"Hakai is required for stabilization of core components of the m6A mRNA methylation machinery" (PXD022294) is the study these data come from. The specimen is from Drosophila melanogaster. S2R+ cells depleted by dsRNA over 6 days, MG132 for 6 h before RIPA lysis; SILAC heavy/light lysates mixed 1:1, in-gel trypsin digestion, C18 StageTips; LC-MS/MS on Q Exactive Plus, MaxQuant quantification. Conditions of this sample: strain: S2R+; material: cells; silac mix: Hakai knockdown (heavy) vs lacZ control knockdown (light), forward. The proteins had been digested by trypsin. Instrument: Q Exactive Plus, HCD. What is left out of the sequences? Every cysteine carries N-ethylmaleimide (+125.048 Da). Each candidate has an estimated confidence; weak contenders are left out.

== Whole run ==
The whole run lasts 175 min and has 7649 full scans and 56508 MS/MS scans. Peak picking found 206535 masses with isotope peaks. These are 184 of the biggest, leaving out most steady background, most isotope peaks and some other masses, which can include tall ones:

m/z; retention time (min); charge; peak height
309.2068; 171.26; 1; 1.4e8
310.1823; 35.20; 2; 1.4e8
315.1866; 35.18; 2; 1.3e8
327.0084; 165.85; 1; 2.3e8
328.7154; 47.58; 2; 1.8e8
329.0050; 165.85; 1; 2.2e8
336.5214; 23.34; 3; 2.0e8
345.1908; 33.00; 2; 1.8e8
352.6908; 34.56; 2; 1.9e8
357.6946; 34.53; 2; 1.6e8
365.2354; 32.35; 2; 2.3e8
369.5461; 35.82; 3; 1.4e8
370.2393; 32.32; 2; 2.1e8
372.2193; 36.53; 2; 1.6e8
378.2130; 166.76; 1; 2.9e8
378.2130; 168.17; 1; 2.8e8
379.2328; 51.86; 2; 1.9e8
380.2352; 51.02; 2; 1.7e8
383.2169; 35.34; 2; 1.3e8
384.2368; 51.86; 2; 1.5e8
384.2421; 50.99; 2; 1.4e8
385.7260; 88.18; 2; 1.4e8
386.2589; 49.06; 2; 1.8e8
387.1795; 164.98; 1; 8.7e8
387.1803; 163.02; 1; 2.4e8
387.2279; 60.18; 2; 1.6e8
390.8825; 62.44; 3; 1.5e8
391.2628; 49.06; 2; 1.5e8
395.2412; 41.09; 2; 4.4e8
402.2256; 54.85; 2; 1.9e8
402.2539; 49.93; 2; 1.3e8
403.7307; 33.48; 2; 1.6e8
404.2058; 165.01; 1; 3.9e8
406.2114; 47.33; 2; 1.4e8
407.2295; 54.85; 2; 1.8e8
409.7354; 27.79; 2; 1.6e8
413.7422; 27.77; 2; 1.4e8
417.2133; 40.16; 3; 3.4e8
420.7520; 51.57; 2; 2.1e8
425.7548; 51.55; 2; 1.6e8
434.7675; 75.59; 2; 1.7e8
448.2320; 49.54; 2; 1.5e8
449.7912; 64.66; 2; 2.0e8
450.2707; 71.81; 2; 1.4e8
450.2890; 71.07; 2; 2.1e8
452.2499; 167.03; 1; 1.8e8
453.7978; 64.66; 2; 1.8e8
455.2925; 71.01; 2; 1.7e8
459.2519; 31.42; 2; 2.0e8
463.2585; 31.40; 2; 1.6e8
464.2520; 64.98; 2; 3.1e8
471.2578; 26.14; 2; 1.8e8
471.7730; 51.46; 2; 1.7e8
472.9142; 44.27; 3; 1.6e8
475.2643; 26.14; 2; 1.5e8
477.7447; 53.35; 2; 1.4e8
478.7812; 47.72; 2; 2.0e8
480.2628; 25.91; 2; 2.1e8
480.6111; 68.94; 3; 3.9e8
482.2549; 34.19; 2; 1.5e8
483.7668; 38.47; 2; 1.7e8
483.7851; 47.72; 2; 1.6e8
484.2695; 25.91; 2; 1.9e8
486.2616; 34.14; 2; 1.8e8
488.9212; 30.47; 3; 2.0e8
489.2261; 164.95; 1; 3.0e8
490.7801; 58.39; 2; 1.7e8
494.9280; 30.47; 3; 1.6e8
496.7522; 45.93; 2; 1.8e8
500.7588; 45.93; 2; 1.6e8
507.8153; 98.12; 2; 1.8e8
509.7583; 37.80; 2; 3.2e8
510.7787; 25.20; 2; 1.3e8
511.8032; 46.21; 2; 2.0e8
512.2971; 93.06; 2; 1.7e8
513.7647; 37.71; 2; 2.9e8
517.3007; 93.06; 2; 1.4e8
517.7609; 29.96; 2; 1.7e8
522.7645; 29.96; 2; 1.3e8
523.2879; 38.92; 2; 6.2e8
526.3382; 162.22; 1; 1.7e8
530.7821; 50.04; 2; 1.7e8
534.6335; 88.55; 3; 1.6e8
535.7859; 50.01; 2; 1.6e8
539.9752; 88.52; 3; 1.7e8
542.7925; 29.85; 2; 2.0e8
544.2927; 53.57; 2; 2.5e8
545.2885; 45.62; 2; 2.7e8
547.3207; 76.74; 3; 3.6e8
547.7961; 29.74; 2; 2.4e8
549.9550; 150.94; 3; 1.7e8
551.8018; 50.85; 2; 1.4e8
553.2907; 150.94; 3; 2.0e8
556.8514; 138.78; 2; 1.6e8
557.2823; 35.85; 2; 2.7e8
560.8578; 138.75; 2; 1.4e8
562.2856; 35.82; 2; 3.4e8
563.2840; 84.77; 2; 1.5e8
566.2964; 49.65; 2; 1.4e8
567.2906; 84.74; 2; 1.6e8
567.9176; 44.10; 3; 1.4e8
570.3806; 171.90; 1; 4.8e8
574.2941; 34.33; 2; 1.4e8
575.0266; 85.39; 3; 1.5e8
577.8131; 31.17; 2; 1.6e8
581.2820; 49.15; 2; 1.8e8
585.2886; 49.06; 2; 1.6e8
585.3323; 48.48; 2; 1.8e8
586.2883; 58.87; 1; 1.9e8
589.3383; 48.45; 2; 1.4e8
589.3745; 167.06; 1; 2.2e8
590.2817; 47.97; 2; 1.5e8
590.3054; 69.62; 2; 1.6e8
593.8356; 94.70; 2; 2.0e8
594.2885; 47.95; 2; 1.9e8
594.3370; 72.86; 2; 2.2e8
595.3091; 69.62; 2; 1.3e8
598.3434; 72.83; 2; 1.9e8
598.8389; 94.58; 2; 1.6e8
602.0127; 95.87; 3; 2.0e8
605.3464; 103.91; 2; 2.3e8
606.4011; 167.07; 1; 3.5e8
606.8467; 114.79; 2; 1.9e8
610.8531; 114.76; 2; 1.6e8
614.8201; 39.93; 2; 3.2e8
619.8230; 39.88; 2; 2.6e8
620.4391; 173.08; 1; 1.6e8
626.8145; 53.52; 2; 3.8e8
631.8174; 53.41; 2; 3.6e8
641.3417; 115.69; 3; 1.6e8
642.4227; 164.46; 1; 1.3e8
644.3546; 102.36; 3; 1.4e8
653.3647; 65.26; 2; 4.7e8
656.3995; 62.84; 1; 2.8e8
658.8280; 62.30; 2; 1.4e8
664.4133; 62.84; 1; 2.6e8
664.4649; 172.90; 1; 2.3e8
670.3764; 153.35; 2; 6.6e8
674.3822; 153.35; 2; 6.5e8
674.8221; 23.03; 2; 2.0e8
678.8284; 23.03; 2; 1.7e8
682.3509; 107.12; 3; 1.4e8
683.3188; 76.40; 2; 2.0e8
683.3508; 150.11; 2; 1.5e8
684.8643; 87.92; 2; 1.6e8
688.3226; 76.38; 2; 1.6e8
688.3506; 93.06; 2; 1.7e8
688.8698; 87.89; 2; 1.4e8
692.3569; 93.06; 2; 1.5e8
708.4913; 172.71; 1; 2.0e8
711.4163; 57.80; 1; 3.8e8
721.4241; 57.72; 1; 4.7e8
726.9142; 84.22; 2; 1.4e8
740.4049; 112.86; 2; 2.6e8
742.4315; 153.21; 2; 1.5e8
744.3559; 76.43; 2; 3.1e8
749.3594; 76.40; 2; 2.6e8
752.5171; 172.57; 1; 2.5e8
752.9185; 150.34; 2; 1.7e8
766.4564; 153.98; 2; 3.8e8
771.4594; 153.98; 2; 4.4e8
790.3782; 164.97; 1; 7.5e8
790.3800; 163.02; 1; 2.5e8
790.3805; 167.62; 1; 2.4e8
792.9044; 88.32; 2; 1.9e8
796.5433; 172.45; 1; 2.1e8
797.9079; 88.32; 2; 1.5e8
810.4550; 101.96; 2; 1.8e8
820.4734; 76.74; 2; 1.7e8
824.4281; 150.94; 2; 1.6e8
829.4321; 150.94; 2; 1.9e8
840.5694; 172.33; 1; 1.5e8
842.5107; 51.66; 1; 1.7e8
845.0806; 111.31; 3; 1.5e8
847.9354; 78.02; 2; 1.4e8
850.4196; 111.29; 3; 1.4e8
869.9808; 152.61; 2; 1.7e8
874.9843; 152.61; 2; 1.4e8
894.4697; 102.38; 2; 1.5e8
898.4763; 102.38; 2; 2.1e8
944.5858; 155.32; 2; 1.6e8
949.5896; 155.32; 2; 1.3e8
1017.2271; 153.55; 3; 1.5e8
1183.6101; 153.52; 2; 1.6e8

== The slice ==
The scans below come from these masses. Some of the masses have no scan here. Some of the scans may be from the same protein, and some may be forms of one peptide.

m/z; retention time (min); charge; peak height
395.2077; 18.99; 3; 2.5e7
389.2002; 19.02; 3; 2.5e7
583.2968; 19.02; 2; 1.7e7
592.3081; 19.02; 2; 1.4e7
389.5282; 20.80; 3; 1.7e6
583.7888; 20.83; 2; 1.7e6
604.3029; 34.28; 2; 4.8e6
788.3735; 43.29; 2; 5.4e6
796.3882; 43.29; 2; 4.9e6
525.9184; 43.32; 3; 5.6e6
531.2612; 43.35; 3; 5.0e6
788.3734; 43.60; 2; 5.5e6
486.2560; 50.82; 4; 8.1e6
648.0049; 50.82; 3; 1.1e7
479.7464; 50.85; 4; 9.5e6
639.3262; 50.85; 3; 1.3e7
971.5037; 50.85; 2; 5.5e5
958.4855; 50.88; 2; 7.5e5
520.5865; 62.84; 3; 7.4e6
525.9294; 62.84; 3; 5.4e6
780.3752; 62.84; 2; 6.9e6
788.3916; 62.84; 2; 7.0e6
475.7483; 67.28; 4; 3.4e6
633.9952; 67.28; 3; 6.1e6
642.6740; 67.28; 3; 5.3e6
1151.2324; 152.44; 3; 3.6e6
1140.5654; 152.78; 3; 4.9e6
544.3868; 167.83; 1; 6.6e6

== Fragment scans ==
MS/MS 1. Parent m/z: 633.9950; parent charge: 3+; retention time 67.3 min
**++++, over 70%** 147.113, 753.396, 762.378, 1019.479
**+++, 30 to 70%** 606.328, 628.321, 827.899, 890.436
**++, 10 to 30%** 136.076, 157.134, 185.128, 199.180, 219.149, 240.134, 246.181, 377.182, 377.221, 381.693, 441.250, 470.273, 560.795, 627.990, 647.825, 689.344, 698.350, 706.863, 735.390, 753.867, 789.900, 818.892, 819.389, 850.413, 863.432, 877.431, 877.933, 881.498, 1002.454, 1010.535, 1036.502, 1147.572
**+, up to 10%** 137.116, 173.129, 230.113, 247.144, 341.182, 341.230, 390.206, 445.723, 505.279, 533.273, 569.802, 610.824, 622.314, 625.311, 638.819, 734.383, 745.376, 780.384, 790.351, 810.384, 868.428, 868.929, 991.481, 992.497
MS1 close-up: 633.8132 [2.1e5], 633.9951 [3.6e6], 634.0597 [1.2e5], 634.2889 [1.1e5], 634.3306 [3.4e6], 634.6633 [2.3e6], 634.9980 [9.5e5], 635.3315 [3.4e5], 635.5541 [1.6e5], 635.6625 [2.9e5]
Rank 1: ALREYEQEKFTQMVK
Probability: 99%
Alternative assignments: none found
Protein: T-complex protein 1 subunit epsilon (CCT5, Q7KKI0)
Ion assignments: 147.113: y1, 246.181: y2, 377.221: y3, 505.279: y4, 606.328: y5, 753.396: y6, 881.498: y7, 441.250: y7++, 1010.535: y8, 569.802: y9++, 185.128: b2, 341.230: b3, 470.273: b4, 762.378: b6, 381.693: b6++, 890.436: b7, 445.723: b7++, 1019.479: b8, 1147.572: b9, 647.825: b10++, 698.350: b11++, 827.899: b13++, 877.431: b14++, 735.390: y6-H2O, 560.795: y9-H2O++, 625.311: y10-H2O++, 1002.454: b8-NH3, 638.819: b10-H2O++, 689.344: b11-H2O++, 753.867: b12-NH3++, 818.892: b13-H2O++, 819.389: b13-NH3++, 868.428: b14-H2O++, 157.134: a2, 734.383: a6, 991.481: a8, 627.990: precursor-H2O+++, 628.321: precursor-NH3+++, 230.113: internal TQ, 377.182: internal FTQ, 533.273: internal QEKF, 136.076: imm. Y, 868.929: b14-H2O++ M+1, 877.933: b14++ M+1

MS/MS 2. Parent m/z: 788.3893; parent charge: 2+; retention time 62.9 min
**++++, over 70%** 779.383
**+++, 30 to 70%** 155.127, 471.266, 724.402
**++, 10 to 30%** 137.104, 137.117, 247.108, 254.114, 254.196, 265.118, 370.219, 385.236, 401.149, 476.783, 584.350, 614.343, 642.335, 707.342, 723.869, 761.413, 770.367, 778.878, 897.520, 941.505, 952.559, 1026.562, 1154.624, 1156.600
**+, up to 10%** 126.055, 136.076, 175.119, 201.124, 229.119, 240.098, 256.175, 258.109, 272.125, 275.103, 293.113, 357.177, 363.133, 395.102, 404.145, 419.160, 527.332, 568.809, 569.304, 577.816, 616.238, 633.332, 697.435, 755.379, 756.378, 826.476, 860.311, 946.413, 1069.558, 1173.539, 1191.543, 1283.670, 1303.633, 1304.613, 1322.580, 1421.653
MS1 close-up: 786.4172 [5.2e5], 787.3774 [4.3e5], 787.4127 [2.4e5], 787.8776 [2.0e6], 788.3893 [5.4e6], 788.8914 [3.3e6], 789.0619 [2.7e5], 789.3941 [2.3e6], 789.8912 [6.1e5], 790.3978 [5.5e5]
Rank 1: EYEQEK(+8.01)FTQMVK(+8.01)
Probability: 99%
Alternative assignments: none found
Protein: T-complex protein 1 subunit epsilon (CCT5, Q7KKI0)
Ion assignments: 155.127: y1, 254.196: y2, 385.236: y3, 614.343: y5, 761.413: y6, 897.520: y7, 1026.562: y8, 1154.624: y9, 577.816: y9++, 1283.670: y10, 642.335: y10++, 723.869: y11++, 293.113: b2, 1191.543: b9, 1322.580: b10, 1421.653: b11, 137.117: y1-H2O, 568.809: y9-H2O++, 569.304: y9-NH3++, 633.332: y10-H2O++, 275.103: b2-H2O, 404.145: b3-H2O, 1173.539: b9-H2O, 265.118: a2, 779.383: precursor-H2O++, 240.098: internal EQ-H2O, 258.109: internal EQ, 136.076: imm. Y

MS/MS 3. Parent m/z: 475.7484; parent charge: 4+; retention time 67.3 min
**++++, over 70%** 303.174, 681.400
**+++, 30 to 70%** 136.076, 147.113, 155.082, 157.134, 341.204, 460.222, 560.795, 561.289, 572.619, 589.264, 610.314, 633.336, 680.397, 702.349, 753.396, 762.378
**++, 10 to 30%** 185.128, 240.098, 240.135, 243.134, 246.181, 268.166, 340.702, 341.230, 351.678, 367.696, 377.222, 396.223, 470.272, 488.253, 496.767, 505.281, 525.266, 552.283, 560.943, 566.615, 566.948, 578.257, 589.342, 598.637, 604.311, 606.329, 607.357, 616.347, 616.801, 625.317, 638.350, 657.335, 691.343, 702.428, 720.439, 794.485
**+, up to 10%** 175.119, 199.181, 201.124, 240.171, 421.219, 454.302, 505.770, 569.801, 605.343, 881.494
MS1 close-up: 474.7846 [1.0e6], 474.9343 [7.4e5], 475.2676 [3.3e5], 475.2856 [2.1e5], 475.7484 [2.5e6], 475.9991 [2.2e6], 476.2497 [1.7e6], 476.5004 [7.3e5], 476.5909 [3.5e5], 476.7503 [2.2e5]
The same neutral mass as scan 1, at another charge and at about the same time. The peaks in common include that scan's y1, y2, y3, y4, y5, y6, y7 and y9++.
Rank 1: ALREYEQEKFTQMVK
Probability: 99%
Alternative assignments: none found
Protein: T-complex protein 1 subunit epsilon (CCT5, Q7KKI0)
Ion assignments: 147.113: y1, 246.181: y2, 377.222: y3, 505.281: y4, 606.329: y5, 753.396: y6, 881.494: y7, 505.770: y8++, 569.801: y9++, 572.619: y13+++, 610.314: y14+++, 185.128: b2, 341.230: b3, 470.272: b4, 633.336: b5, 762.378: b6, 488.253: y4-NH3, 496.767: y8-H2O++, 560.795: y9-H2O++, 561.289: y9-NH3++, 625.317: y10-H2O++, 157.134: a2, 605.343: a5, 460.222: internal TQMV, 578.257: internal REYE, 136.076: imm. Y

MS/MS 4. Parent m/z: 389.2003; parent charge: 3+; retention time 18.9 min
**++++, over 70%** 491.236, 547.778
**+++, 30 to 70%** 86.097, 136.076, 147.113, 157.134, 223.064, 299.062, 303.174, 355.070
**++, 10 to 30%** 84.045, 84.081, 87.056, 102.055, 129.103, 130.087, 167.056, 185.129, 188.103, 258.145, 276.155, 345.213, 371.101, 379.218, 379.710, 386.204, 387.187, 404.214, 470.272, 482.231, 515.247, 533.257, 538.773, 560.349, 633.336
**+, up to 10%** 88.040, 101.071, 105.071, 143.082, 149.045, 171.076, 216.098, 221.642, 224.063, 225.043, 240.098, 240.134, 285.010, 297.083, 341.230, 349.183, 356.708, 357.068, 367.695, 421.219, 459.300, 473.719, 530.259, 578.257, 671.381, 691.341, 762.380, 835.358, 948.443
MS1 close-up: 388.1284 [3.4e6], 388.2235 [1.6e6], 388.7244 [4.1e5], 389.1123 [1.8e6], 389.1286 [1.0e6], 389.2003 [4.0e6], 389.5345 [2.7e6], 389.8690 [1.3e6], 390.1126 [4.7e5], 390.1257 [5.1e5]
Relative to scan 1, the neutral mass is about 734.38 Da lighter. Recurring here: that scan's b2, b3, b4, b6 and y1. Moved by the same mass: scan 1's y8 to 276.155 (y2 here).
Rank 1: ALREYEQEK
Probability: 99%
Alternative assignments: none found
Protein: T-complex protein 1 subunit epsilon (CCT5, Q7KKI0)
Ion assignments: 147.113: y1, 276.155: y2, 404.214: y3, 533.257: y4, 491.236: y7++, 547.778: y8++, 185.129: b2, 341.230: b3, 470.272: b4, 633.336: b5, 762.380: b6, 129.103: y1-H2O, 130.087: y1-NH3, 258.145: y2-H2O, 386.204: y3-H2O, 387.187: y3-NH3, 515.247: y4-H2O, 482.231: y7-H2O++, 538.773: y8-H2O++, 157.134: a2, 578.257: internal REYE, 84.045: imm. E-H2O, 84.081: imm. K-NH3, 86.097: imm. L/I, 101.071: imm. Q, 102.055: imm. E, 136.076: imm. Y

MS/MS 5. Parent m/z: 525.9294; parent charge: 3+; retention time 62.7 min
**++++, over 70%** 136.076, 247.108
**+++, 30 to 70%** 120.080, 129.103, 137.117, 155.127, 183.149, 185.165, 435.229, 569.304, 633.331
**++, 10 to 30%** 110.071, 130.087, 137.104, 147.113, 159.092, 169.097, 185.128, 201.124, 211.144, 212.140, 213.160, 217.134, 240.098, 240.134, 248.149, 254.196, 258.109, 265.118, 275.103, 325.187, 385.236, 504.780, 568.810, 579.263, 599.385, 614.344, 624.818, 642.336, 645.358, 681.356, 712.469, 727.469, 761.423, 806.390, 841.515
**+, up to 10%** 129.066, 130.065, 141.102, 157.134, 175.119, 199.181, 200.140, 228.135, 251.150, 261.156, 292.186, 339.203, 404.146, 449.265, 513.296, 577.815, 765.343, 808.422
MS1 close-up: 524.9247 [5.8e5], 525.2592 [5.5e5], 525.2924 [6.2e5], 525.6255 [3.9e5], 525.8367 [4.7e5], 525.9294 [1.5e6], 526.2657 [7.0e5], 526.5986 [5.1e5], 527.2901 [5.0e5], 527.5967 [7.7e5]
The same neutral mass as scan 2, in a different charge state and at about the same time. Shared peaks include that scan's y1, y2, y3, y5, y9++ and y10++.
Rank 1: EYEQEK(+8.01)FTQMVK(+8.01)
Probability: 99%
Alternative assignments: none found
Protein: T-complex protein 1 subunit epsilon (CCT5, Q7KKI0)
Ion assignments: 155.127: y1, 254.196: y2, 385.236: y3, 513.296: y4, 614.344: y5, 449.265: y7++, 577.815: y9++, 642.336: y10++, 137.117: y1-H2O, 504.780: y8-H2O++, 568.810: y9-H2O++, 569.304: y9-NH3++, 633.331: y10-H2O++, 275.103: b2-H2O, 404.146: b3-H2O, 265.118: a2, 120.080: imm. F, 136.076: imm. Y

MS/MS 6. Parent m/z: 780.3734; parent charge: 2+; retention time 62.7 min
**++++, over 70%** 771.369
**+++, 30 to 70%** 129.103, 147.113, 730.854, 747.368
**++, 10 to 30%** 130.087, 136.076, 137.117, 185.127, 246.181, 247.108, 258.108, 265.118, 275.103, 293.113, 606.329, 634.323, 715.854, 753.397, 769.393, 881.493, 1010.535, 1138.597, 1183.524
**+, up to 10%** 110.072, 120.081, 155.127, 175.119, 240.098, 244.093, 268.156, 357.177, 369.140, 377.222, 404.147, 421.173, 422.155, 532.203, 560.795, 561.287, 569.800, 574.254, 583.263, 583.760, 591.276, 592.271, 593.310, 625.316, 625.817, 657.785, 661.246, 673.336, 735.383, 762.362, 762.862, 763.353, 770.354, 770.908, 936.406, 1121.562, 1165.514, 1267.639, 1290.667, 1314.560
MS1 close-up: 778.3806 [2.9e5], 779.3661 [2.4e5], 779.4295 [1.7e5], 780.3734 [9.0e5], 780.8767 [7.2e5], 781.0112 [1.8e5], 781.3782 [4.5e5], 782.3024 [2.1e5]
Relative to scan 2, the neutral mass is about 16.03 Da lighter. Recurring here: that scan's b2. Moved by the same mass, divided by the ion's charge: that scan's y7 to 881.493, y8 to 1010.535, y9 to 1138.597, y9++ to 569.800, y10 to 1267.639.
Rank 1: EYEQEKFTQMVK
Probability: 99%
Alternative assignments: none found
Protein: T-complex protein 1 subunit epsilon (CCT5, Q7KKI0)
Ion assignments: 147.113: y1, 246.181: y2, 377.222: y3, 606.329: y5, 753.397: y6, 881.493: y7, 1010.535: y8, 1138.597: y9, 569.800: y9++, 1267.639: y10, 634.323: y10++, 715.854: y11++, 293.113: b2, 422.155: b3, 1183.524: b9, 592.271: b9++, 1314.560: b10, 657.785: b10++, 129.103: y1-H2O, 130.087: y1-NH3, 735.383: y6-H2O, 1121.562: y9-NH3, 560.795: y9-H2O++, 561.287: y9-NH3++, 625.316: y10-H2O++, 275.103: b2-H2O, 404.147: b3-H2O, 532.203: b4-H2O, 661.246: b5-H2O, 936.406: b7-H2O, 1165.514: b9-H2O, 583.263: b9-H2O++, 583.760: b9-NH3++, 265.118: a2, 771.369: precursor-H2O++, 240.098: internal EQ-H2O, 258.108: internal EQ, 421.173: internal YEQ, 120.081: imm. F, 136.076: imm. Y, 625.817: y10-H2O++ M+1

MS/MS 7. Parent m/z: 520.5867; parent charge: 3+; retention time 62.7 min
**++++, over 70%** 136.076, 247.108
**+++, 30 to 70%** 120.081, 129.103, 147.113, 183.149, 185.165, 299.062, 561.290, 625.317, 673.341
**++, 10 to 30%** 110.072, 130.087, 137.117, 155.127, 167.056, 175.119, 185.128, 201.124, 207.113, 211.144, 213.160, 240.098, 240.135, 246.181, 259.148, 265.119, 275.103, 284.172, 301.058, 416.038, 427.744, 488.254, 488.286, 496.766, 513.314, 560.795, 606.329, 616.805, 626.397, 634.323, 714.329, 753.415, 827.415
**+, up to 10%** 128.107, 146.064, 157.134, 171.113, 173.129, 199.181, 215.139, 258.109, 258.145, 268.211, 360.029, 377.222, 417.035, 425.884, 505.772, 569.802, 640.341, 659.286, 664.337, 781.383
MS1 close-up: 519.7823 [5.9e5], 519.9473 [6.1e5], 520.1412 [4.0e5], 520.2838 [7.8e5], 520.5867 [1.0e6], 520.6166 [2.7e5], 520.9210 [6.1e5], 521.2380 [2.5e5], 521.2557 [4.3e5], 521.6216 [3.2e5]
The same neutral mass as scan 6, at another charge and at about the same time. Shared peaks include scan 6's y1, y2, y3, y5, y9++ and y10++.
Rank 1: EYEQEKFTQMVK
Probability: 99%
Alternative assignments: none found
Protein: T-complex protein 1 subunit epsilon (CCT5, Q7KKI0)
Ion assignments: 147.113: y1, 246.181: y2, 377.222: y3, 606.329: y5, 505.772: y8++, 569.802: y9++, 634.323: y10++, 129.103: y1-H2O, 130.087: y1-NH3, 488.254: y4-NH3, 496.766: y8-H2O++, 560.795: y9-H2O++, 561.290: y9-NH3++, 625.317: y10-H2O++, 275.103: b2-H2O, 265.119: a2, 120.081: imm. F, 136.076: imm. Y

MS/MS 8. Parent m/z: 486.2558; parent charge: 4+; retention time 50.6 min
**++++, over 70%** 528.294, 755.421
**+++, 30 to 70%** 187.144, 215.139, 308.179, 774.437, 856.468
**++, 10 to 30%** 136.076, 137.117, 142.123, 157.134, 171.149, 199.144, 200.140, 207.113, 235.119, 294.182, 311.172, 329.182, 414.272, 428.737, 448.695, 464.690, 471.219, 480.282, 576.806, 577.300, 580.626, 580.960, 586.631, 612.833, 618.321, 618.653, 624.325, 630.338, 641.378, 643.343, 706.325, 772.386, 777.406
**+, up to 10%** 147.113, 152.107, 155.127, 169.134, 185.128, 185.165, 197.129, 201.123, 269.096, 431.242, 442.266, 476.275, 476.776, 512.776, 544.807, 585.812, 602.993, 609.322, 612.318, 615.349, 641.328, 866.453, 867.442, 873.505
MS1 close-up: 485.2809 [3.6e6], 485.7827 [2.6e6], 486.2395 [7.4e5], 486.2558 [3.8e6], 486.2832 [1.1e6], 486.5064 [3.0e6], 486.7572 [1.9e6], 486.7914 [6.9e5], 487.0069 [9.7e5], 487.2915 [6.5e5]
Against scan 3, the neutral mass is about 42.03 Da heavier. Shared peaks include scan 3's b2. Shifted by that mass, divided by the ion's charge: that scan's y13+++ to 586.631, y14+++ to 624.325.
Rank 1: ALR(+10.01)EYEQEK(+8.01)FTQM(+15.99)VK(+8.01)
Probability: 99%
Alternative assignments: none found
Protein: T-complex protein 1 subunit epsilon (CCT5, Q7KKI0)
Ion assignments: 155.127: y1, 630.338: y5, 777.406: y6, 585.812: y9++, 586.631: y13+++, 624.325: y14+++, 185.128: b2, 480.282: b4, 643.343: b5, 772.386: b6, 137.117: y1-H2O, 512.776: y8-H2O++, 576.806: y9-H2O++, 577.300: y9-NH3++, 641.328: y10-H2O++, 157.134: a2, 615.349: a5, 136.076: imm. Y

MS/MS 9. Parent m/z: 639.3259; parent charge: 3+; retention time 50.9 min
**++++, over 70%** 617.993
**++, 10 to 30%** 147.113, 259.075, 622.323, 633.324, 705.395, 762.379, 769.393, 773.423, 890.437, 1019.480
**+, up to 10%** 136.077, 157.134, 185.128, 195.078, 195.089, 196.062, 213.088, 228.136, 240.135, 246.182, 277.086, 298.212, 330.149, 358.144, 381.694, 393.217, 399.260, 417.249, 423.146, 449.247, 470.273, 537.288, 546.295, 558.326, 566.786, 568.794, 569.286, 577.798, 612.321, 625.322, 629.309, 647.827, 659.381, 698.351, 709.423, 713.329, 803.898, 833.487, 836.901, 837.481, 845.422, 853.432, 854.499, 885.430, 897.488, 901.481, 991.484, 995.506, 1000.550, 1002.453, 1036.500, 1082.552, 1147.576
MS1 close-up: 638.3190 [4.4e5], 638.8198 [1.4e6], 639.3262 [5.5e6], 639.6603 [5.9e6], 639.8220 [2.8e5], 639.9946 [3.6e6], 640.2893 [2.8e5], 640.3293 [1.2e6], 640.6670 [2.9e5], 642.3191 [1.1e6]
Compared with scan 3, the neutral mass is about 15.99 Da heavier. Recurring here: scan 3's b2, b4, b6, y1 and y2. Shifted by that mass, divided by the ion's charge: that scan's y3 to 393.217, y5 to 622.323, y6 to 769.393, y7 to 897.488, y9++ to 577.798.
Rank 1: ALREYEQEKFTQM(+15.99)VK
Probability: 99%
Alternative assignments: none found
Protein: T-complex protein 1 subunit epsilon (CCT5, Q7KKI0)
Ion assignments: 147.113: y1, 246.182: y2, 393.217: y3, 622.323: y5, 769.393: y6, 897.488: y7, 449.247: y7++, 577.798: y9++, 185.128: b2, 470.273: b4, 762.379: b6, 381.694: b6++, 890.437: b7, 1019.480: b8, 1147.576: b9, 647.827: b10++, 698.351: b11++, 885.430: b14++, 558.326: y5-CH4SO, 705.395: y6-CH4SO, 833.487: y7-CH4SO, 417.249: y7-CH4SO++, 568.794: y9-H2O++, 569.286: y9-NH3++, 1002.453: b8-NH3, 157.134: a2, 991.484: a8, 617.993: precursor-CH4SO+++, 136.077: imm. Y

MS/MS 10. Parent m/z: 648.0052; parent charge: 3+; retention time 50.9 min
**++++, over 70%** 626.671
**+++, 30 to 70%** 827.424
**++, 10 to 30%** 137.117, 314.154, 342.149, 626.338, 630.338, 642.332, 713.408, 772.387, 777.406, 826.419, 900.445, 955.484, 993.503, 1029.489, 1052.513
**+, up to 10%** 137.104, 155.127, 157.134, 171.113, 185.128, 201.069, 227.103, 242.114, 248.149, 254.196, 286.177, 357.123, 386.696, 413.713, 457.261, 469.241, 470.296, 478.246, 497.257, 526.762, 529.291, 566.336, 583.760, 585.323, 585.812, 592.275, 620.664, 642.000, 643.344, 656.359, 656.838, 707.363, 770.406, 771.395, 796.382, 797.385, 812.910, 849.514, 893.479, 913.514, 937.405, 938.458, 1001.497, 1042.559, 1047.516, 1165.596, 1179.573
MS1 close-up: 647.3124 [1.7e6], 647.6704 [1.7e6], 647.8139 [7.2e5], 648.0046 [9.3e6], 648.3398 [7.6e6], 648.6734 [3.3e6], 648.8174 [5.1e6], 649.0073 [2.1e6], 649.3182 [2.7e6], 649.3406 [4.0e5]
The same neutral mass as scan 8, at another charge and at about the same time. The peaks in common include scan 8's b2, b5, b6, y1, y5, y6 and y9++.
Rank 1: ALR(+10.01)EYEQEK(+8.01)FTQM(+15.99)VK(+8.01)
Probability: 99%
Alternative assignments: none found
Protein: T-complex protein 1 subunit epsilon (CCT5, Q7KKI0)
Ion assignments: 155.127: y1, 254.196: y2, 529.291: y4, 630.338: y5, 777.406: y6, 913.514: y7, 457.261: y7++, 1042.559: y8, 585.812: y9++, 796.382: y12++, 185.128: b2, 643.344: b5, 772.387: b6, 386.696: b6++, 900.445: b7, 1029.489: b8, 1165.596: b9, 656.838: b10++, 707.363: b11++, 771.395: b12++, 137.117: y1-H2O, 566.336: y5-CH4SO, 713.408: y6-CH4SO, 849.514: y7-CH4SO, 157.134: a2, 1001.497: a8, 626.671: precursor-CH4SO+++, 642.000: precursor-H2O+++, 642.332: precursor-NH3+++

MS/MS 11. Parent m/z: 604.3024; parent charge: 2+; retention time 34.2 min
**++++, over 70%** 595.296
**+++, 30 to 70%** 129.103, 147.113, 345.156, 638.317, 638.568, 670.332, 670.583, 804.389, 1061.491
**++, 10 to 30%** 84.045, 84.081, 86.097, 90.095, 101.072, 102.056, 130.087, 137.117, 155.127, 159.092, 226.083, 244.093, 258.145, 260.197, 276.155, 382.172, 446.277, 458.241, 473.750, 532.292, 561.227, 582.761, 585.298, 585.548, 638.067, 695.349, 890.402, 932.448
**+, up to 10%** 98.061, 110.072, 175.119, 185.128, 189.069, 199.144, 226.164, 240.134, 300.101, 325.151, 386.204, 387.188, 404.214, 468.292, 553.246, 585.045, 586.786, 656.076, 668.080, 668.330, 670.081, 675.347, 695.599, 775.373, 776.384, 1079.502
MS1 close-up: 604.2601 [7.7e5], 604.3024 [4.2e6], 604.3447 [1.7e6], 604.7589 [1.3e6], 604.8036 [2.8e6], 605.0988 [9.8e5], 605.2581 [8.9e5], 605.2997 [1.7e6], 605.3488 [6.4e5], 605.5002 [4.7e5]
Rank 1: (+42.01)-ALREYEQEK
Probability: 30%
Alternative assignments: none of these (prob. 70%)
Protein: T-complex protein 1 subunit epsilon (CCT5, Q7KKI0), if the peptide is right
Ion assignments: 147.113: y1, 276.155: y2, 404.214: y3, 675.347: b5, 804.389: b6, 932.448: b7, 1061.491: b8, 129.103: y1-H2O, 130.087: y1-NH3, 258.145: y2-H2O, 386.204: y3-H2O, 387.188: y3-NH3, 199.144: a2, 595.296: precursor-H2O++, 84.045: imm. E-H2O, 84.081: imm. K-NH3, 86.097: imm. L/I, 101.072: imm. Q, 102.056: imm. E

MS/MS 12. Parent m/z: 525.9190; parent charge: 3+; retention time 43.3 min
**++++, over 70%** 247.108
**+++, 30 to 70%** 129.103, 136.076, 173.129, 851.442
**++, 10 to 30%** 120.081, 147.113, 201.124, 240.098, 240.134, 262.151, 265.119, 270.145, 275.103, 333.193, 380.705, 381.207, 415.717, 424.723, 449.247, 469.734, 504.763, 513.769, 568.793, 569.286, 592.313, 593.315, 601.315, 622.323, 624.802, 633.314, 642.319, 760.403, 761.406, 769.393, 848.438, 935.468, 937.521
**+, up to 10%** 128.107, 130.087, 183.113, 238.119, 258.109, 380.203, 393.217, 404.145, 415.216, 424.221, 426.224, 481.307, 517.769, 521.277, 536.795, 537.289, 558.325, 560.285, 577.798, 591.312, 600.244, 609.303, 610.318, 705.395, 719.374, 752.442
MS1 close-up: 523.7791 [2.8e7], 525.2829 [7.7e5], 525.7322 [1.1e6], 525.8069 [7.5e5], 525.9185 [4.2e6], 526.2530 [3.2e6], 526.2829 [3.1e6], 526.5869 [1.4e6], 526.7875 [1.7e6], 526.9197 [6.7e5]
Relative to scan 7, the neutral mass is about 16.00 Da heavier. The peaks in common include that scan's y1. Moved by the same mass, divided by the ion's charge: scan 7's y3 to 393.217, y5 to 622.323, y8++ to 513.769, y9++ to 577.798, y10++ to 642.319.
Rank 1: EYEQEKFTQM(+15.99)VK
Probability: 99%
Alternative assignments: none found
Protein: T-complex protein 1 subunit epsilon (CCT5, Q7KKI0)
Ion assignments: 147.113: y1, 393.217: y3, 521.277: y4, 622.323: y5, 769.393: y6, 449.247: y7++, 513.769: y8++, 577.798: y9++, 642.319: y10++, 129.103: y1-H2O, 130.087: y1-NH3, 558.325: y5-CH4SO, 705.395: y6-CH4SO, 504.763: y8-H2O++, 568.793: y9-H2O++, 569.286: y9-NH3++, 610.318: y10-CH4SO++, 633.314: y10-H2O++, 275.103: b2-H2O, 404.145: b3-H2O, 265.119: a2, 120.081: imm. F, 136.076: imm. Y

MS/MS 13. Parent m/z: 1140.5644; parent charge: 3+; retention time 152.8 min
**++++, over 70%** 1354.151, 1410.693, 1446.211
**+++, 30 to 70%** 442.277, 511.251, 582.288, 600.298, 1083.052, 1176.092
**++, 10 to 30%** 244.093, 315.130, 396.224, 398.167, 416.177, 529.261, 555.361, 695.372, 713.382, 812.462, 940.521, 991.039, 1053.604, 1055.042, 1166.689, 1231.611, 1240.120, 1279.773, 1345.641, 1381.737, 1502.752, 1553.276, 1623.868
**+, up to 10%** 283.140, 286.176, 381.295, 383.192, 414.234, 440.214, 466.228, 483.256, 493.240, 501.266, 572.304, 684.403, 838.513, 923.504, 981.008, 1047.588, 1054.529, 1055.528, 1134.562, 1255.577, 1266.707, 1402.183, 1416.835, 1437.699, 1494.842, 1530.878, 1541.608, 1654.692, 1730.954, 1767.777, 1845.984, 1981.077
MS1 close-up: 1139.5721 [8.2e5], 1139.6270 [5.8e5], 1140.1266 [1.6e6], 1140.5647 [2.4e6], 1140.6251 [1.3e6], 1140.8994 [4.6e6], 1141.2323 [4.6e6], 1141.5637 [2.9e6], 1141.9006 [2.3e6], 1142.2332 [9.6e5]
Rank 1: DAGATLAICQWGFDDEANHLLLQQELPAVR
Probability: 99%
Alternative assignments: none found
Protein: T-complex protein 1 subunit epsilon (CCT5, Q7KKI0)
Ion assignments: 442.277: y4, 555.361: y5, 684.403: y6, 812.462: y7, 940.521: y8, 1053.604: y9, 1166.689: y10, 1279.773: y11, 1416.835: y12, 1530.878: y13, 1730.954: y15, 1845.984: y16, 981.008: y17++, 1083.052: y19++, 1176.092: y20++, 1240.120: y21++, 1354.151: y22++, 1410.693: y23++, 1446.211: y24++, 1502.752: y25++, 1553.276: y26++, 244.093: b3, 315.130: b4, 416.177: b5, 529.261: b6, 600.298: b7, 713.382: b8, 1255.577: b11, 1231.611: y21-NH3++, 1345.641: y22-NH3++, 1402.183: y23-NH3++, 1437.699: y24-NH3++, 398.167: b5-H2O, 511.251: b6-H2O, 582.288: b7-H2O, 695.372: b8-H2O, 501.266: a6, 572.304: a7, 1134.562: precursor-H2O+++, 286.176: internal ATL

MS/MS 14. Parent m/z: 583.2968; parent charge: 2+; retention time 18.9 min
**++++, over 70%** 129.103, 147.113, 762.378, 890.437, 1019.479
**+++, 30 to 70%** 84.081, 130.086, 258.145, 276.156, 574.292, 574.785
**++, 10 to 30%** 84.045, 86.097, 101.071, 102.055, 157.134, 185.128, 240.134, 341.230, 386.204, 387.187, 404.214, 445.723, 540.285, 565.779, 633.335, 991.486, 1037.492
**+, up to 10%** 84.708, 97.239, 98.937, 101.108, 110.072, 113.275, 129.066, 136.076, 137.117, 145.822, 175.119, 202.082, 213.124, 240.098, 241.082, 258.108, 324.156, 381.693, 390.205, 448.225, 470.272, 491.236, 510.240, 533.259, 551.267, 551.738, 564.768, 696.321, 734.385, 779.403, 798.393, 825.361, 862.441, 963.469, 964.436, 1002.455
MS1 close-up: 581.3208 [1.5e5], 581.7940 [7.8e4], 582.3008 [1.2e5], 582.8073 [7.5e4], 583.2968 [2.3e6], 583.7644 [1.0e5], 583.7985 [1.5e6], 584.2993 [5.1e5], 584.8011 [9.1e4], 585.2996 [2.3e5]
Same neutral mass as scan 4, at another charge and at about the same time. The peaks in common include that scan's b4, b5, b6, y1, y2, y3, y4 and y7++.
Rank 1: ALREYEQEK
Probability: 99%
Alternative assignments: none found
Protein: T-complex protein 1 subunit epsilon (CCT5, Q7KKI0)
Ion assignments: 147.113: y1, 276.156: y2, 404.214: y3, 533.259: y4, 696.321: y5, 825.361: y6, 491.236: y7++, 185.128: b2, 341.230: b3, 470.272: b4, 633.335: b5, 762.378: b6, 381.693: b6++, 890.437: b7, 445.723: b7++, 1019.479: b8, 510.240: b8++, 129.103: y1-H2O, 130.086: y1-NH3, 258.145: y2-H2O, 386.204: y3-H2O, 387.187: y3-NH3, 964.436: y7-NH3, 1002.455: b8-NH3, 157.134: a2, 734.385: a6, 862.441: a7, 991.486: a8, 574.292: precursor-H2O++, 574.785: precursor-NH3++, 240.098: internal EQ-H2O, 258.108: internal EQ, 84.045: imm. E-H2O, 84.081: imm. K-NH3, 86.097: imm. L/I, 101.071: imm. Q, 101.108: imm. K, 102.055: imm. E, 136.076: imm. Y

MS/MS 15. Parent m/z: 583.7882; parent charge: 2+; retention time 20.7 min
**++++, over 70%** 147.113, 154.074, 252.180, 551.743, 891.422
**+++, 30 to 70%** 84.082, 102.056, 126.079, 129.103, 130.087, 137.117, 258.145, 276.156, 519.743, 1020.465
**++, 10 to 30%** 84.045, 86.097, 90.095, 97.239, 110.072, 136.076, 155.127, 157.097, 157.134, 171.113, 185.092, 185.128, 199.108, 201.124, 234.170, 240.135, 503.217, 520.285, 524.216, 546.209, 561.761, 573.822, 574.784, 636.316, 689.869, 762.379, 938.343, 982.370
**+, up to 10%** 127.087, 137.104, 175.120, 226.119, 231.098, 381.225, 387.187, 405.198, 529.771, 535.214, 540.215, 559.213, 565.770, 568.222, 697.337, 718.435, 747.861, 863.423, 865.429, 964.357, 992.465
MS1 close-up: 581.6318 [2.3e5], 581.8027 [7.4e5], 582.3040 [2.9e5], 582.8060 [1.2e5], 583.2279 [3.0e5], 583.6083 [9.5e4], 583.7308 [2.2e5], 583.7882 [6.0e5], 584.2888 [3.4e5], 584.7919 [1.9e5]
Compared with scan 4, this peptide measures about 0.98 Da heavier. Shared peaks include that scan's b2, b6, y1 and y2. Moved by the same mass: scan 4's y3 to 405.198.
Rank 1: ALREYEQ(+0.98)EK
Probability: 98%
Alternative assignments: none found
Protein: T-complex protein 1 subunit epsilon (CCT5, Q7KKI0)
Ion assignments: 147.113: y1, 276.156: y2, 405.198: y3, 185.128: b2, 762.379: b6, 891.422: b7, 1020.465: b8, 129.103: y1-H2O, 130.087: y1-NH3, 258.145: y2-H2O, 387.187: y3-H2O, 157.134: a2, 863.423: a7, 992.465: a8, 574.784: precursor-H2O++, 84.045: imm. E-H2O, 84.082: imm. K-NH3, 86.097: imm. L/I, 102.056: imm. E, 136.076: imm. Y

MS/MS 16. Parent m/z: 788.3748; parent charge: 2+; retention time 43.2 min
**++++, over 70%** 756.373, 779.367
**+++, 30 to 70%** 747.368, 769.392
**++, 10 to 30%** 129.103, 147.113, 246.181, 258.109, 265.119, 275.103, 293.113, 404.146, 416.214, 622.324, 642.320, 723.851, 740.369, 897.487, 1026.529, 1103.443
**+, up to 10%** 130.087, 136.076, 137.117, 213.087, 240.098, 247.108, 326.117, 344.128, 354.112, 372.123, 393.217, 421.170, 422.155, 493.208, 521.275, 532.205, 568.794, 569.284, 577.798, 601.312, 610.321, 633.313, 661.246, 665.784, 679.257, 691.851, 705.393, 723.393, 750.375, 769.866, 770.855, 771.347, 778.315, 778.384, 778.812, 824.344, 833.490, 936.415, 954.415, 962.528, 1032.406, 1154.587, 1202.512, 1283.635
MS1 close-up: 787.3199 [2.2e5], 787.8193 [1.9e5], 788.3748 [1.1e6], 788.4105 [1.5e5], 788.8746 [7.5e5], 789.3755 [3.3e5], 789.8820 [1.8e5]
The same neutral mass as scan 12, at another charge and at about the same time. Recurring here: that scan's y1, y3, y4, y5, y6, y9++ and y10++.
Rank 1: EYEQEKFTQM(+15.99)VK
Probability: 99%
Alternative assignments: none found
Protein: T-complex protein 1 subunit epsilon (CCT5, Q7KKI0)
Ion assignments: 147.113: y1, 246.181: y2, 393.217: y3, 521.275: y4, 622.324: y5, 769.392: y6, 897.487: y7, 1026.529: y8, 1154.587: y9, 577.798: y9++, 1283.635: y10, 642.320: y10++, 723.851: y11++, 293.113: b2, 422.155: b3, 679.257: b5, 954.415: b7, 665.784: b10++, 129.103: y1-H2O, 130.087: y1-NH3, 705.393: y6-CH4SO, 833.490: y7-CH4SO, 962.528: y8-CH4SO, 568.794: y9-H2O++, 569.284: y9-NH3++, 610.321: y10-CH4SO++, 633.313: y10-H2O++, 691.851: y11-CH4SO++, 275.103: b2-H2O, 404.146: b3-H2O, 532.205: b4-H2O, 661.246: b5-H2O, 936.415: b7-H2O, 265.119: a2, 756.373: precursor-CH4SO++, 779.367: precursor-H2O++, 240.098: internal EQ-H2O, 258.109: internal EQ, 421.170: internal YEQ, 136.076: imm. Y

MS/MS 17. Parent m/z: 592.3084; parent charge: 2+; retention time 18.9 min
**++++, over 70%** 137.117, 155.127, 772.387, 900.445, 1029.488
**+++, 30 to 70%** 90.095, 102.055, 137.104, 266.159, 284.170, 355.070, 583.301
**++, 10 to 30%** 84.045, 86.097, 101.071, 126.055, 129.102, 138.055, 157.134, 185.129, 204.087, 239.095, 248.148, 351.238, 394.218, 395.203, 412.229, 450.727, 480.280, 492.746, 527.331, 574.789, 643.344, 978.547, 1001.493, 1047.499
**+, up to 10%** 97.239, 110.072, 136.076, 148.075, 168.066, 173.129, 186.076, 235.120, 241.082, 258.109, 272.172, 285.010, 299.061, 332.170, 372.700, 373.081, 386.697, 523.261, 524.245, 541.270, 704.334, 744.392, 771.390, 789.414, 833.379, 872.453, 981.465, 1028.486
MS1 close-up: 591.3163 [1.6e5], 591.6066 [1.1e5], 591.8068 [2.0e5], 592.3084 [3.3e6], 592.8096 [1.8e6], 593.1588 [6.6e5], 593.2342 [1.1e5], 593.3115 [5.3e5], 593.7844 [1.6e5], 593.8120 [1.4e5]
Relative to scan 10, the neutral mass is about 758.39 Da lighter. Recurring here: scan 10's b2, b5, b6, b6++, b7, b8 and y1. Shifted by that mass: scan 10's y8 to 284.170 (y2 here).
Rank 1: ALR(+10.01)EYEQEK(+8.01)
Probability: 99%
Alternative assignments: none found
Protein: T-complex protein 1 subunit epsilon (CCT5, Q7KKI0)
Ion assignments: 155.127: y1, 284.170: y2, 412.229: y3, 541.270: y4, 704.334: y5, 833.379: y6, 185.129: b2, 351.238: b3, 480.280: b4, 643.344: b5, 772.387: b6, 386.697: b6++, 900.445: b7, 450.727: b7++, 1029.488: b8, 137.117: y1-H2O, 266.159: y2-H2O, 394.218: y3-H2O, 395.203: y3-NH3, 523.261: y4-H2O, 524.245: y4-NH3, 157.134: a2, 744.392: a6, 872.453: a7, 1001.493: a8, 583.301: precursor-H2O++, 258.109: internal EQ, 84.045: imm. E-H2O, 86.097: imm. L/I, 101.071: imm. Q, 102.055: imm. E, 136.076: imm. Y

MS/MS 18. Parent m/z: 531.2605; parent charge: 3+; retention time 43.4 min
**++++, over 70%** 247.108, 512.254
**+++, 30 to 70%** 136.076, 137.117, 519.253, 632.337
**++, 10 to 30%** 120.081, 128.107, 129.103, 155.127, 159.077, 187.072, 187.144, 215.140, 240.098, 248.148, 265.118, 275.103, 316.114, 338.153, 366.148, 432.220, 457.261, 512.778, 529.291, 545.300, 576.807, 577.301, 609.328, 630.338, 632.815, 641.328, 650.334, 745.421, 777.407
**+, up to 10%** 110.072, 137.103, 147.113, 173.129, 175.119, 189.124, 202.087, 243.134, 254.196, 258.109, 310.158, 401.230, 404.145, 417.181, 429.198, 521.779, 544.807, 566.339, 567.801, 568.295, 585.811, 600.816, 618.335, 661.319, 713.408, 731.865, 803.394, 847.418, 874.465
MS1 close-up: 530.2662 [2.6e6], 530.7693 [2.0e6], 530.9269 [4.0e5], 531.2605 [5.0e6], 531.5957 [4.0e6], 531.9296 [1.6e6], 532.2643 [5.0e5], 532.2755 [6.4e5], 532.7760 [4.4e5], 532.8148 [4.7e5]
Relative to scan 5, this peptide measures about 15.99 Da heavier. The peaks in common include that scan's y1 and y2. Moved by the same mass, divided by the ion's charge: scan 5's y3 to 401.230, y4 to 529.291, y5 to 630.338, y7++ to 457.261, y9++ to 585.811.
Rank 1: EYEQEK(+8.01)FTQM(+15.99)VK(+8.01)
Probability: 99%
Alternative assignments: none found
Protein: T-complex protein 1 subunit epsilon (CCT5, Q7KKI0)
Ion assignments: 155.127: y1, 254.196: y2, 401.230: y3, 529.291: y4, 630.338: y5, 777.407: y6, 457.261: y7++, 521.779: y8++, 585.811: y9++, 650.334: y10++, 731.865: y11++, 137.117: y1-H2O, 566.339: y5-CH4SO, 713.408: y6-CH4SO, 512.778: y8-H2O++, 576.807: y9-H2O++, 577.301: y9-NH3++, 618.335: y10-CH4SO++, 641.328: y10-H2O++, 275.103: b2-H2O, 404.145: b3-H2O, 265.118: a2, 240.098: internal EQ-H2O, 258.109: internal EQ, 120.081: imm. F, 136.076: imm. Y

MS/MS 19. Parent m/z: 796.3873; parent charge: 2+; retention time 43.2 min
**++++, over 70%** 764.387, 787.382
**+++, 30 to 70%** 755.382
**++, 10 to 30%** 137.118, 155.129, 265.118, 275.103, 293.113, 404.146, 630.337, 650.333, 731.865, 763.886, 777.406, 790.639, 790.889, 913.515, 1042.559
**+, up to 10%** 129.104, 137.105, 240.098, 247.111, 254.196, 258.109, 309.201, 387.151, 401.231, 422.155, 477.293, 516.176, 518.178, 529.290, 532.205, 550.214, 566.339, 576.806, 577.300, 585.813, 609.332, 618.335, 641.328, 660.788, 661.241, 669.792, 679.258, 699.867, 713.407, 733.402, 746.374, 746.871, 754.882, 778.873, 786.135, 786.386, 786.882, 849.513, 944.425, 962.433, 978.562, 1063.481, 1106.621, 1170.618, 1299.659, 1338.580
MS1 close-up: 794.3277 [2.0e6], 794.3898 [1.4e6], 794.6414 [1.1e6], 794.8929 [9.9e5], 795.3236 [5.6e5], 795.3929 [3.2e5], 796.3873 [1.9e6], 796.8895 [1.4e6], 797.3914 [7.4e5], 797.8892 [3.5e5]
The same neutral mass as scan 18, at another charge and at about the same time. Shared peaks include scan 18's y2, y3, y4, y5, y6, y9++, y10++ and y11++.
Rank 1: EYEQEK(+8.01)FTQM(+15.99)VK(+8.01)
Probability: 99%
Alternative assignments: none found
Protein: T-complex protein 1 subunit epsilon (CCT5, Q7KKI0)
Ion assignments: 155.129: y1, 254.196: y2, 401.231: y3, 529.290: y4, 630.337: y5, 777.406: y6, 913.515: y7, 1042.559: y8, 1170.618: y9, 585.813: y9++, 1299.659: y10, 650.333: y10++, 731.865: y11++, 293.113: b2, 422.155: b3, 550.214: b4, 679.258: b5, 962.433: b7, 1063.481: b8, 1338.580: b10, 669.792: b10++, 137.118: y1-H2O, 566.339: y5-CH4SO, 713.407: y6-CH4SO, 849.513: y7-CH4SO, 978.562: y8-CH4SO, 1106.621: y9-CH4SO, 576.806: y9-H2O++, 577.300: y9-NH3++, 618.335: y10-CH4SO++, 641.328: y10-H2O++, 699.867: y11-CH4SO++, 275.103: b2-H2O, 404.146: b3-H2O, 532.205: b4-H2O, 661.241: b5-H2O, 944.425: b7-H2O, 660.788: b10-H2O++, 265.118: a2, 764.387: precursor-CH4SO++, 787.382: precursor-H2O++, 240.098: internal EQ-H2O, 247.111: internal M(+15.99)V, 258.109: internal EQ, 387.151: internal EQE

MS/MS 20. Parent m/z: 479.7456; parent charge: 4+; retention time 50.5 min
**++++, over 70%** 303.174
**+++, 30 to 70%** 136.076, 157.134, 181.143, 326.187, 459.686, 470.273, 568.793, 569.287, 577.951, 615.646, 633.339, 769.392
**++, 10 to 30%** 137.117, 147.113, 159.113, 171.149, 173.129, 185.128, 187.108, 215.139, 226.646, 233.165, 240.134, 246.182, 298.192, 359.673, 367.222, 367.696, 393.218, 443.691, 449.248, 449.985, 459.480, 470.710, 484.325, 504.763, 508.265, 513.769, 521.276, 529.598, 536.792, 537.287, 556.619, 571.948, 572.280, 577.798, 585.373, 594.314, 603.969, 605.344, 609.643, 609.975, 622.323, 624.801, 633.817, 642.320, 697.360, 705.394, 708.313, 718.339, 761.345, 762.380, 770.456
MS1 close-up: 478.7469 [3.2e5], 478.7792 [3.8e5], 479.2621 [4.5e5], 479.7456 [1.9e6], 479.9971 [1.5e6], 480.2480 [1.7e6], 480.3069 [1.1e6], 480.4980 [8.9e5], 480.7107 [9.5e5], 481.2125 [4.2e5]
Same neutral mass as scan 9, at another charge and at about the same time. Recurring here: that scan's b6, y1, y2, y3, y5, y6, y7++ and y9++.
Rank 1: ALREYEQEKFTQM(+15.99)VK
Probability: 99%
Alternative assignments: none found
Protein: T-complex protein 1 subunit epsilon (CCT5, Q7KKI0)
Ion assignments: 147.113: y1, 246.182: y2, 393.218: y3, 521.276: y4, 622.323: y5, 769.392: y6, 449.248: y7++, 513.769: y8++, 577.798: y9++, 642.320: y10++, 577.951: y13+++, 615.646: y14+++, 185.128: b2, 470.273: b4, 633.339: b5, 762.380: b6, 705.394: y6-CH4SO, 504.763: y8-H2O++, 568.793: y9-H2O++, 569.287: y9-NH3++, 157.134: a2, 605.344: a5, 136.076: imm. Y

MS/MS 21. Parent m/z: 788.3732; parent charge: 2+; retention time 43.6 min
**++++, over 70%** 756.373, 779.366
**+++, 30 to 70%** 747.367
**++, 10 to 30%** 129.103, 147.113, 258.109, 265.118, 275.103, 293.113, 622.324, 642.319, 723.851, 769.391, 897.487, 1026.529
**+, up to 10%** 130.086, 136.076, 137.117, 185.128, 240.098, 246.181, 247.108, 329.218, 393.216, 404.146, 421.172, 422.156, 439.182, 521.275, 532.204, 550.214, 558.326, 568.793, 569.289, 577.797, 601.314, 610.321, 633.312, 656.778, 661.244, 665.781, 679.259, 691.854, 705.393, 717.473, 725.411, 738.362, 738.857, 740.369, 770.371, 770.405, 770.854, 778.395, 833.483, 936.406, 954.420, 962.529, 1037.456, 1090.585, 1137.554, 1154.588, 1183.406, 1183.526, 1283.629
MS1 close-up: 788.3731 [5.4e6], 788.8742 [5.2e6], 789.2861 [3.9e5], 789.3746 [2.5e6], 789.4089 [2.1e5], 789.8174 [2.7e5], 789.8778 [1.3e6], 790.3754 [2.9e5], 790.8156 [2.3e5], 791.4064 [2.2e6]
Same precursor as scan 16 and at about the same time. The peaks in common include scan 16's y6, y7, y8, y9, y9++, y10, y10++ and y11++.
Rank 1: EYEQEKFTQM(+15.99)VK
Probability: 99%
Alternative assignments: none found
Protein: T-complex protein 1 subunit epsilon (CCT5, Q7KKI0)
Ion assignments: 147.113: y1, 246.181: y2, 393.216: y3, 521.275: y4, 622.324: y5, 769.391: y6, 897.487: y7, 1026.529: y8, 1154.588: y9, 577.797: y9++, 1283.629: y10, 642.319: y10++, 723.851: y11++, 293.113: b2, 422.156: b3, 550.214: b4, 679.259: b5, 954.420: b7, 1183.526: b9, 665.781: b10++, 129.103: y1-H2O, 130.086: y1-NH3, 329.218: y3-CH4SO, 558.326: y5-CH4SO, 705.393: y6-CH4SO, 833.483: y7-CH4SO, 962.529: y8-CH4SO, 1090.585: y9-CH4SO, 1137.554: y9-NH3, 568.793: y9-H2O++, 569.289: y9-NH3++, 610.321: y10-CH4SO++, 633.312: y10-H2O++, 691.854: y11-CH4SO++, 275.103: b2-H2O, 404.146: b3-H2O, 532.204: b4-H2O, 661.244: b5-H2O, 936.406: b7-H2O, 1037.456: b8-H2O, 656.778: b10-H2O++, 265.118: a2, 756.373: precursor-CH4SO++, 779.366: precursor-H2O++, 240.098: internal EQ-H2O, 258.109: internal EQ, 421.172: internal YEQ, 136.076: imm. Y

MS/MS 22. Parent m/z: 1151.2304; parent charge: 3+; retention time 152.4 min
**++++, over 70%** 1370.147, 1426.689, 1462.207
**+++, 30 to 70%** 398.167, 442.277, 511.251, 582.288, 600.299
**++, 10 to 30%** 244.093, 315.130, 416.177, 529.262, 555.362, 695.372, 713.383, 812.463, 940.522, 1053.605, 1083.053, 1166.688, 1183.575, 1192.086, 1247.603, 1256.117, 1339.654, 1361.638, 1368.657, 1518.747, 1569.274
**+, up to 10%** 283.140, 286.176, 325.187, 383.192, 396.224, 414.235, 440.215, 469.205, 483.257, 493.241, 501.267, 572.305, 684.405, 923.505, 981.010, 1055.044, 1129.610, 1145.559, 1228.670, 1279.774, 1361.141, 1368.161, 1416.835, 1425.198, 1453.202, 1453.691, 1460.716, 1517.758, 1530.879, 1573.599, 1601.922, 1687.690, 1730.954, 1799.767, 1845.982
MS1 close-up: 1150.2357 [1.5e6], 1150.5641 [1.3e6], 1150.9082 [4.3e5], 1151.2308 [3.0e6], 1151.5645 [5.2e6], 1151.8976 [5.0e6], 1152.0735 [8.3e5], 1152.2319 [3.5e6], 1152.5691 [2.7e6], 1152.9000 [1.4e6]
Against scan 13, the neutral mass is about 32.00 Da heavier. Shared peaks include scan 13's y10, y11, y12, y13, y15, y16, y17++ and y19++. Shifted by that mass, divided by the ion's charge: that scan's y20++ to 1192.086, y21++ to 1256.117, y22++ to 1370.147, y23++ to 1426.689, y24++ to 1462.207.
Rank 1: DAGATLAICQW(+31.99)GFDDEANHLLLQQELPAVR
Probability: 90%
Alternative assignments: none found
Protein: T-complex protein 1 subunit epsilon (CCT5, Q7KKI0)
Ion assignments: 442.277: y4, 555.362: y5, 684.405: y6, 812.463: y7, 940.522: y8, 1053.605: y9, 1166.688: y10, 1279.774: y11, 1416.835: y12, 1530.879: y13, 1601.922: y14, 1730.954: y15, 1845.982: y16, 981.010: y17++, 1083.053: y19++, 1192.086: y20++, 1256.117: y21++, 1370.147: y22++, 1426.689: y23++, 1462.207: y24++, 1518.747: y25++, 1569.274: y26++, 244.093: b3, 315.130: b4, 416.177: b5, 529.262: b6, 600.299: b7, 713.383: b8, 1183.575: y20-NH3++, 1247.603: y21-NH3++, 1361.141: y22-H2O++, 1361.638: y22-NH3++, 1453.202: y24-H2O++, 1453.691: y24-NH3++, 398.167: b5-H2O, 511.251: b6-H2O, 582.288: b7-H2O, 695.372: b8-H2O, 501.267: a6, 572.305: a7, 1145.559: precursor-NH3+++, 286.176: internal ATL

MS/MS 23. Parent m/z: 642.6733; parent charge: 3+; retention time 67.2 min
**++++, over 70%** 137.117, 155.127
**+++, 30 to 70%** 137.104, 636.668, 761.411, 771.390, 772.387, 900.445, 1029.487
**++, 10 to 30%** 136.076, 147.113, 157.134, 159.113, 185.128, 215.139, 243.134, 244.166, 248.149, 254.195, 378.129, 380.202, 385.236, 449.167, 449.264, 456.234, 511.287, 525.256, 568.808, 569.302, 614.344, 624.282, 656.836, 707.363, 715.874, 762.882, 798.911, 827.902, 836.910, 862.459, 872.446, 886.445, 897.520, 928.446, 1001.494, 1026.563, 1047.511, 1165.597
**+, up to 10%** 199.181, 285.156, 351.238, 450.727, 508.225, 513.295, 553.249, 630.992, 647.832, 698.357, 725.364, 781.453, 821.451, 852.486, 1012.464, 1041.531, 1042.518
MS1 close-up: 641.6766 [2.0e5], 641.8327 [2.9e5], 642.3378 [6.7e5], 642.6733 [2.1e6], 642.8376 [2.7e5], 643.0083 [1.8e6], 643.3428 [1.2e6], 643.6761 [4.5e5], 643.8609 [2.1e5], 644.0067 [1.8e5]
Against scan 10, the neutral mass is about 16.00 Da lighter. Recurring here: that scan's b7, b8, b9, b10++, b11++, b12++, y1 and y2. Moved by the same mass, divided by the ion's charge: that scan's y4 to 513.295, y5 to 614.344, y6 to 761.411, y7 to 897.520, y7++ to 449.264.
Rank 1: ALR(+10.01)EYEQEK(+8.01)FTQMVK(+8.01)
Probability: 99%
Alternative assignments: none found
Protein: T-complex protein 1 subunit epsilon (CCT5, Q7KKI0)
Ion assignments: 155.127: y1, 254.195: y2, 385.236: y3, 513.295: y4, 614.344: y5, 761.411: y6, 897.520: y7, 449.264: y7++, 1026.563: y8, 185.128: b2, 351.238: b3, 772.387: b6, 900.445: b7, 450.727: b7++, 1029.487: b8, 1165.597: b9, 656.836: b10++, 707.363: b11++, 771.390: b12++, 836.910: b13++, 886.445: b14++, 137.117: y1-H2O, 568.808: y9-H2O++, 569.302: y9-NH3++, 1012.464: b8-NH3, 647.832: b10-H2O++, 698.357: b11-H2O++, 762.882: b12-NH3++, 827.902: b13-H2O++, 157.134: a2, 872.446: a7, 1001.494: a8, 636.668: precursor-H2O+++, 508.225: internal FTQM, 136.076: imm. Y

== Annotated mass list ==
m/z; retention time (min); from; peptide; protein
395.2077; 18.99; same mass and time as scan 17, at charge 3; ALR(+10.01)EYEQEK(+8.01); CCT5
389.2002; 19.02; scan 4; ALREYEQEK; CCT5
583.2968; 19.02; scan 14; ALREYEQEK; CCT5
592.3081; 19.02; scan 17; ALR(+10.01)EYEQEK(+8.01); CCT5
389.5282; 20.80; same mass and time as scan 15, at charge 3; ALREYEQ(+0.98)EK; CCT5
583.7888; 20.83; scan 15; ALREYEQ(+0.98)EK; CCT5
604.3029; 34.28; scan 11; (+42.01)-ALREYEQEK (only a guess); CCT5, if the peptide is right
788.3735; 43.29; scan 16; EYEQEKFTQM(+15.99)VK; CCT5
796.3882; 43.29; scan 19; EYEQEK(+8.01)FTQM(+15.99)VK(+8.01); CCT5
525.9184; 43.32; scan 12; EYEQEKFTQM(+15.99)VK; CCT5
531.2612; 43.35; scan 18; EYEQEK(+8.01)FTQM(+15.99)VK(+8.01); CCT5
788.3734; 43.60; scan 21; EYEQEKFTQM(+15.99)VK; CCT5
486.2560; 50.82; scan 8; ALR(+10.01)EYEQEK(+8.01)FTQM(+15.99)VK(+8.01); CCT5
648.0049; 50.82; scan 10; ALR(+10.01)EYEQEK(+8.01)FTQM(+15.99)VK(+8.01); CCT5
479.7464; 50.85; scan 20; ALREYEQEKFTQM(+15.99)VK; CCT5
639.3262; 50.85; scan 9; ALREYEQEKFTQM(+15.99)VK; CCT5
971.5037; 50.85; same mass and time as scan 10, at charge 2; ALR(+10.01)EYEQEK(+8.01)FTQM(+15.99)VK(+8.01); CCT5
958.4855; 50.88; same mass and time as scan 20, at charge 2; ALREYEQEKFTQM(+15.99)VK; CCT5
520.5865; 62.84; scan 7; EYEQEKFTQMVK; CCT5
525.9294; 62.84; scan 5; EYEQEK(+8.01)FTQMVK(+8.01); CCT5
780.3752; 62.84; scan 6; EYEQEKFTQMVK; CCT5
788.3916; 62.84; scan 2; EYEQEK(+8.01)FTQMVK(+8.01); CCT5
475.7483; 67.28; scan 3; ALREYEQEKFTQMVK; CCT5
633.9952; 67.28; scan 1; ALREYEQEKFTQMVK; CCT5
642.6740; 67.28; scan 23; ALR(+10.01)EYEQEK(+8.01)FTQMVK(+8.01); CCT5
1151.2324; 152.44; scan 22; DAGATLAICQW(+31.99)GFDDEANHLLLQQELPAVR; CCT5
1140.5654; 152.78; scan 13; DAGATLAICQWGFDDEANHLLLQQELPAVR; CCT5
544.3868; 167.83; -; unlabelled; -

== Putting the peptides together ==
- Scans 1, 2, 3, 4, 5, 6, 7, 8, 9, 10, 12, 13, 14, 15, 16, 17, 18, 19, 20, 21, 22 and 23: 4 peptides of T-complex protein 1 subunit epsilon (CCT5, Q7KKI0). These scans cover residues 277-291 and 295-324 of its 542 residues. Scan 11 may belong here too.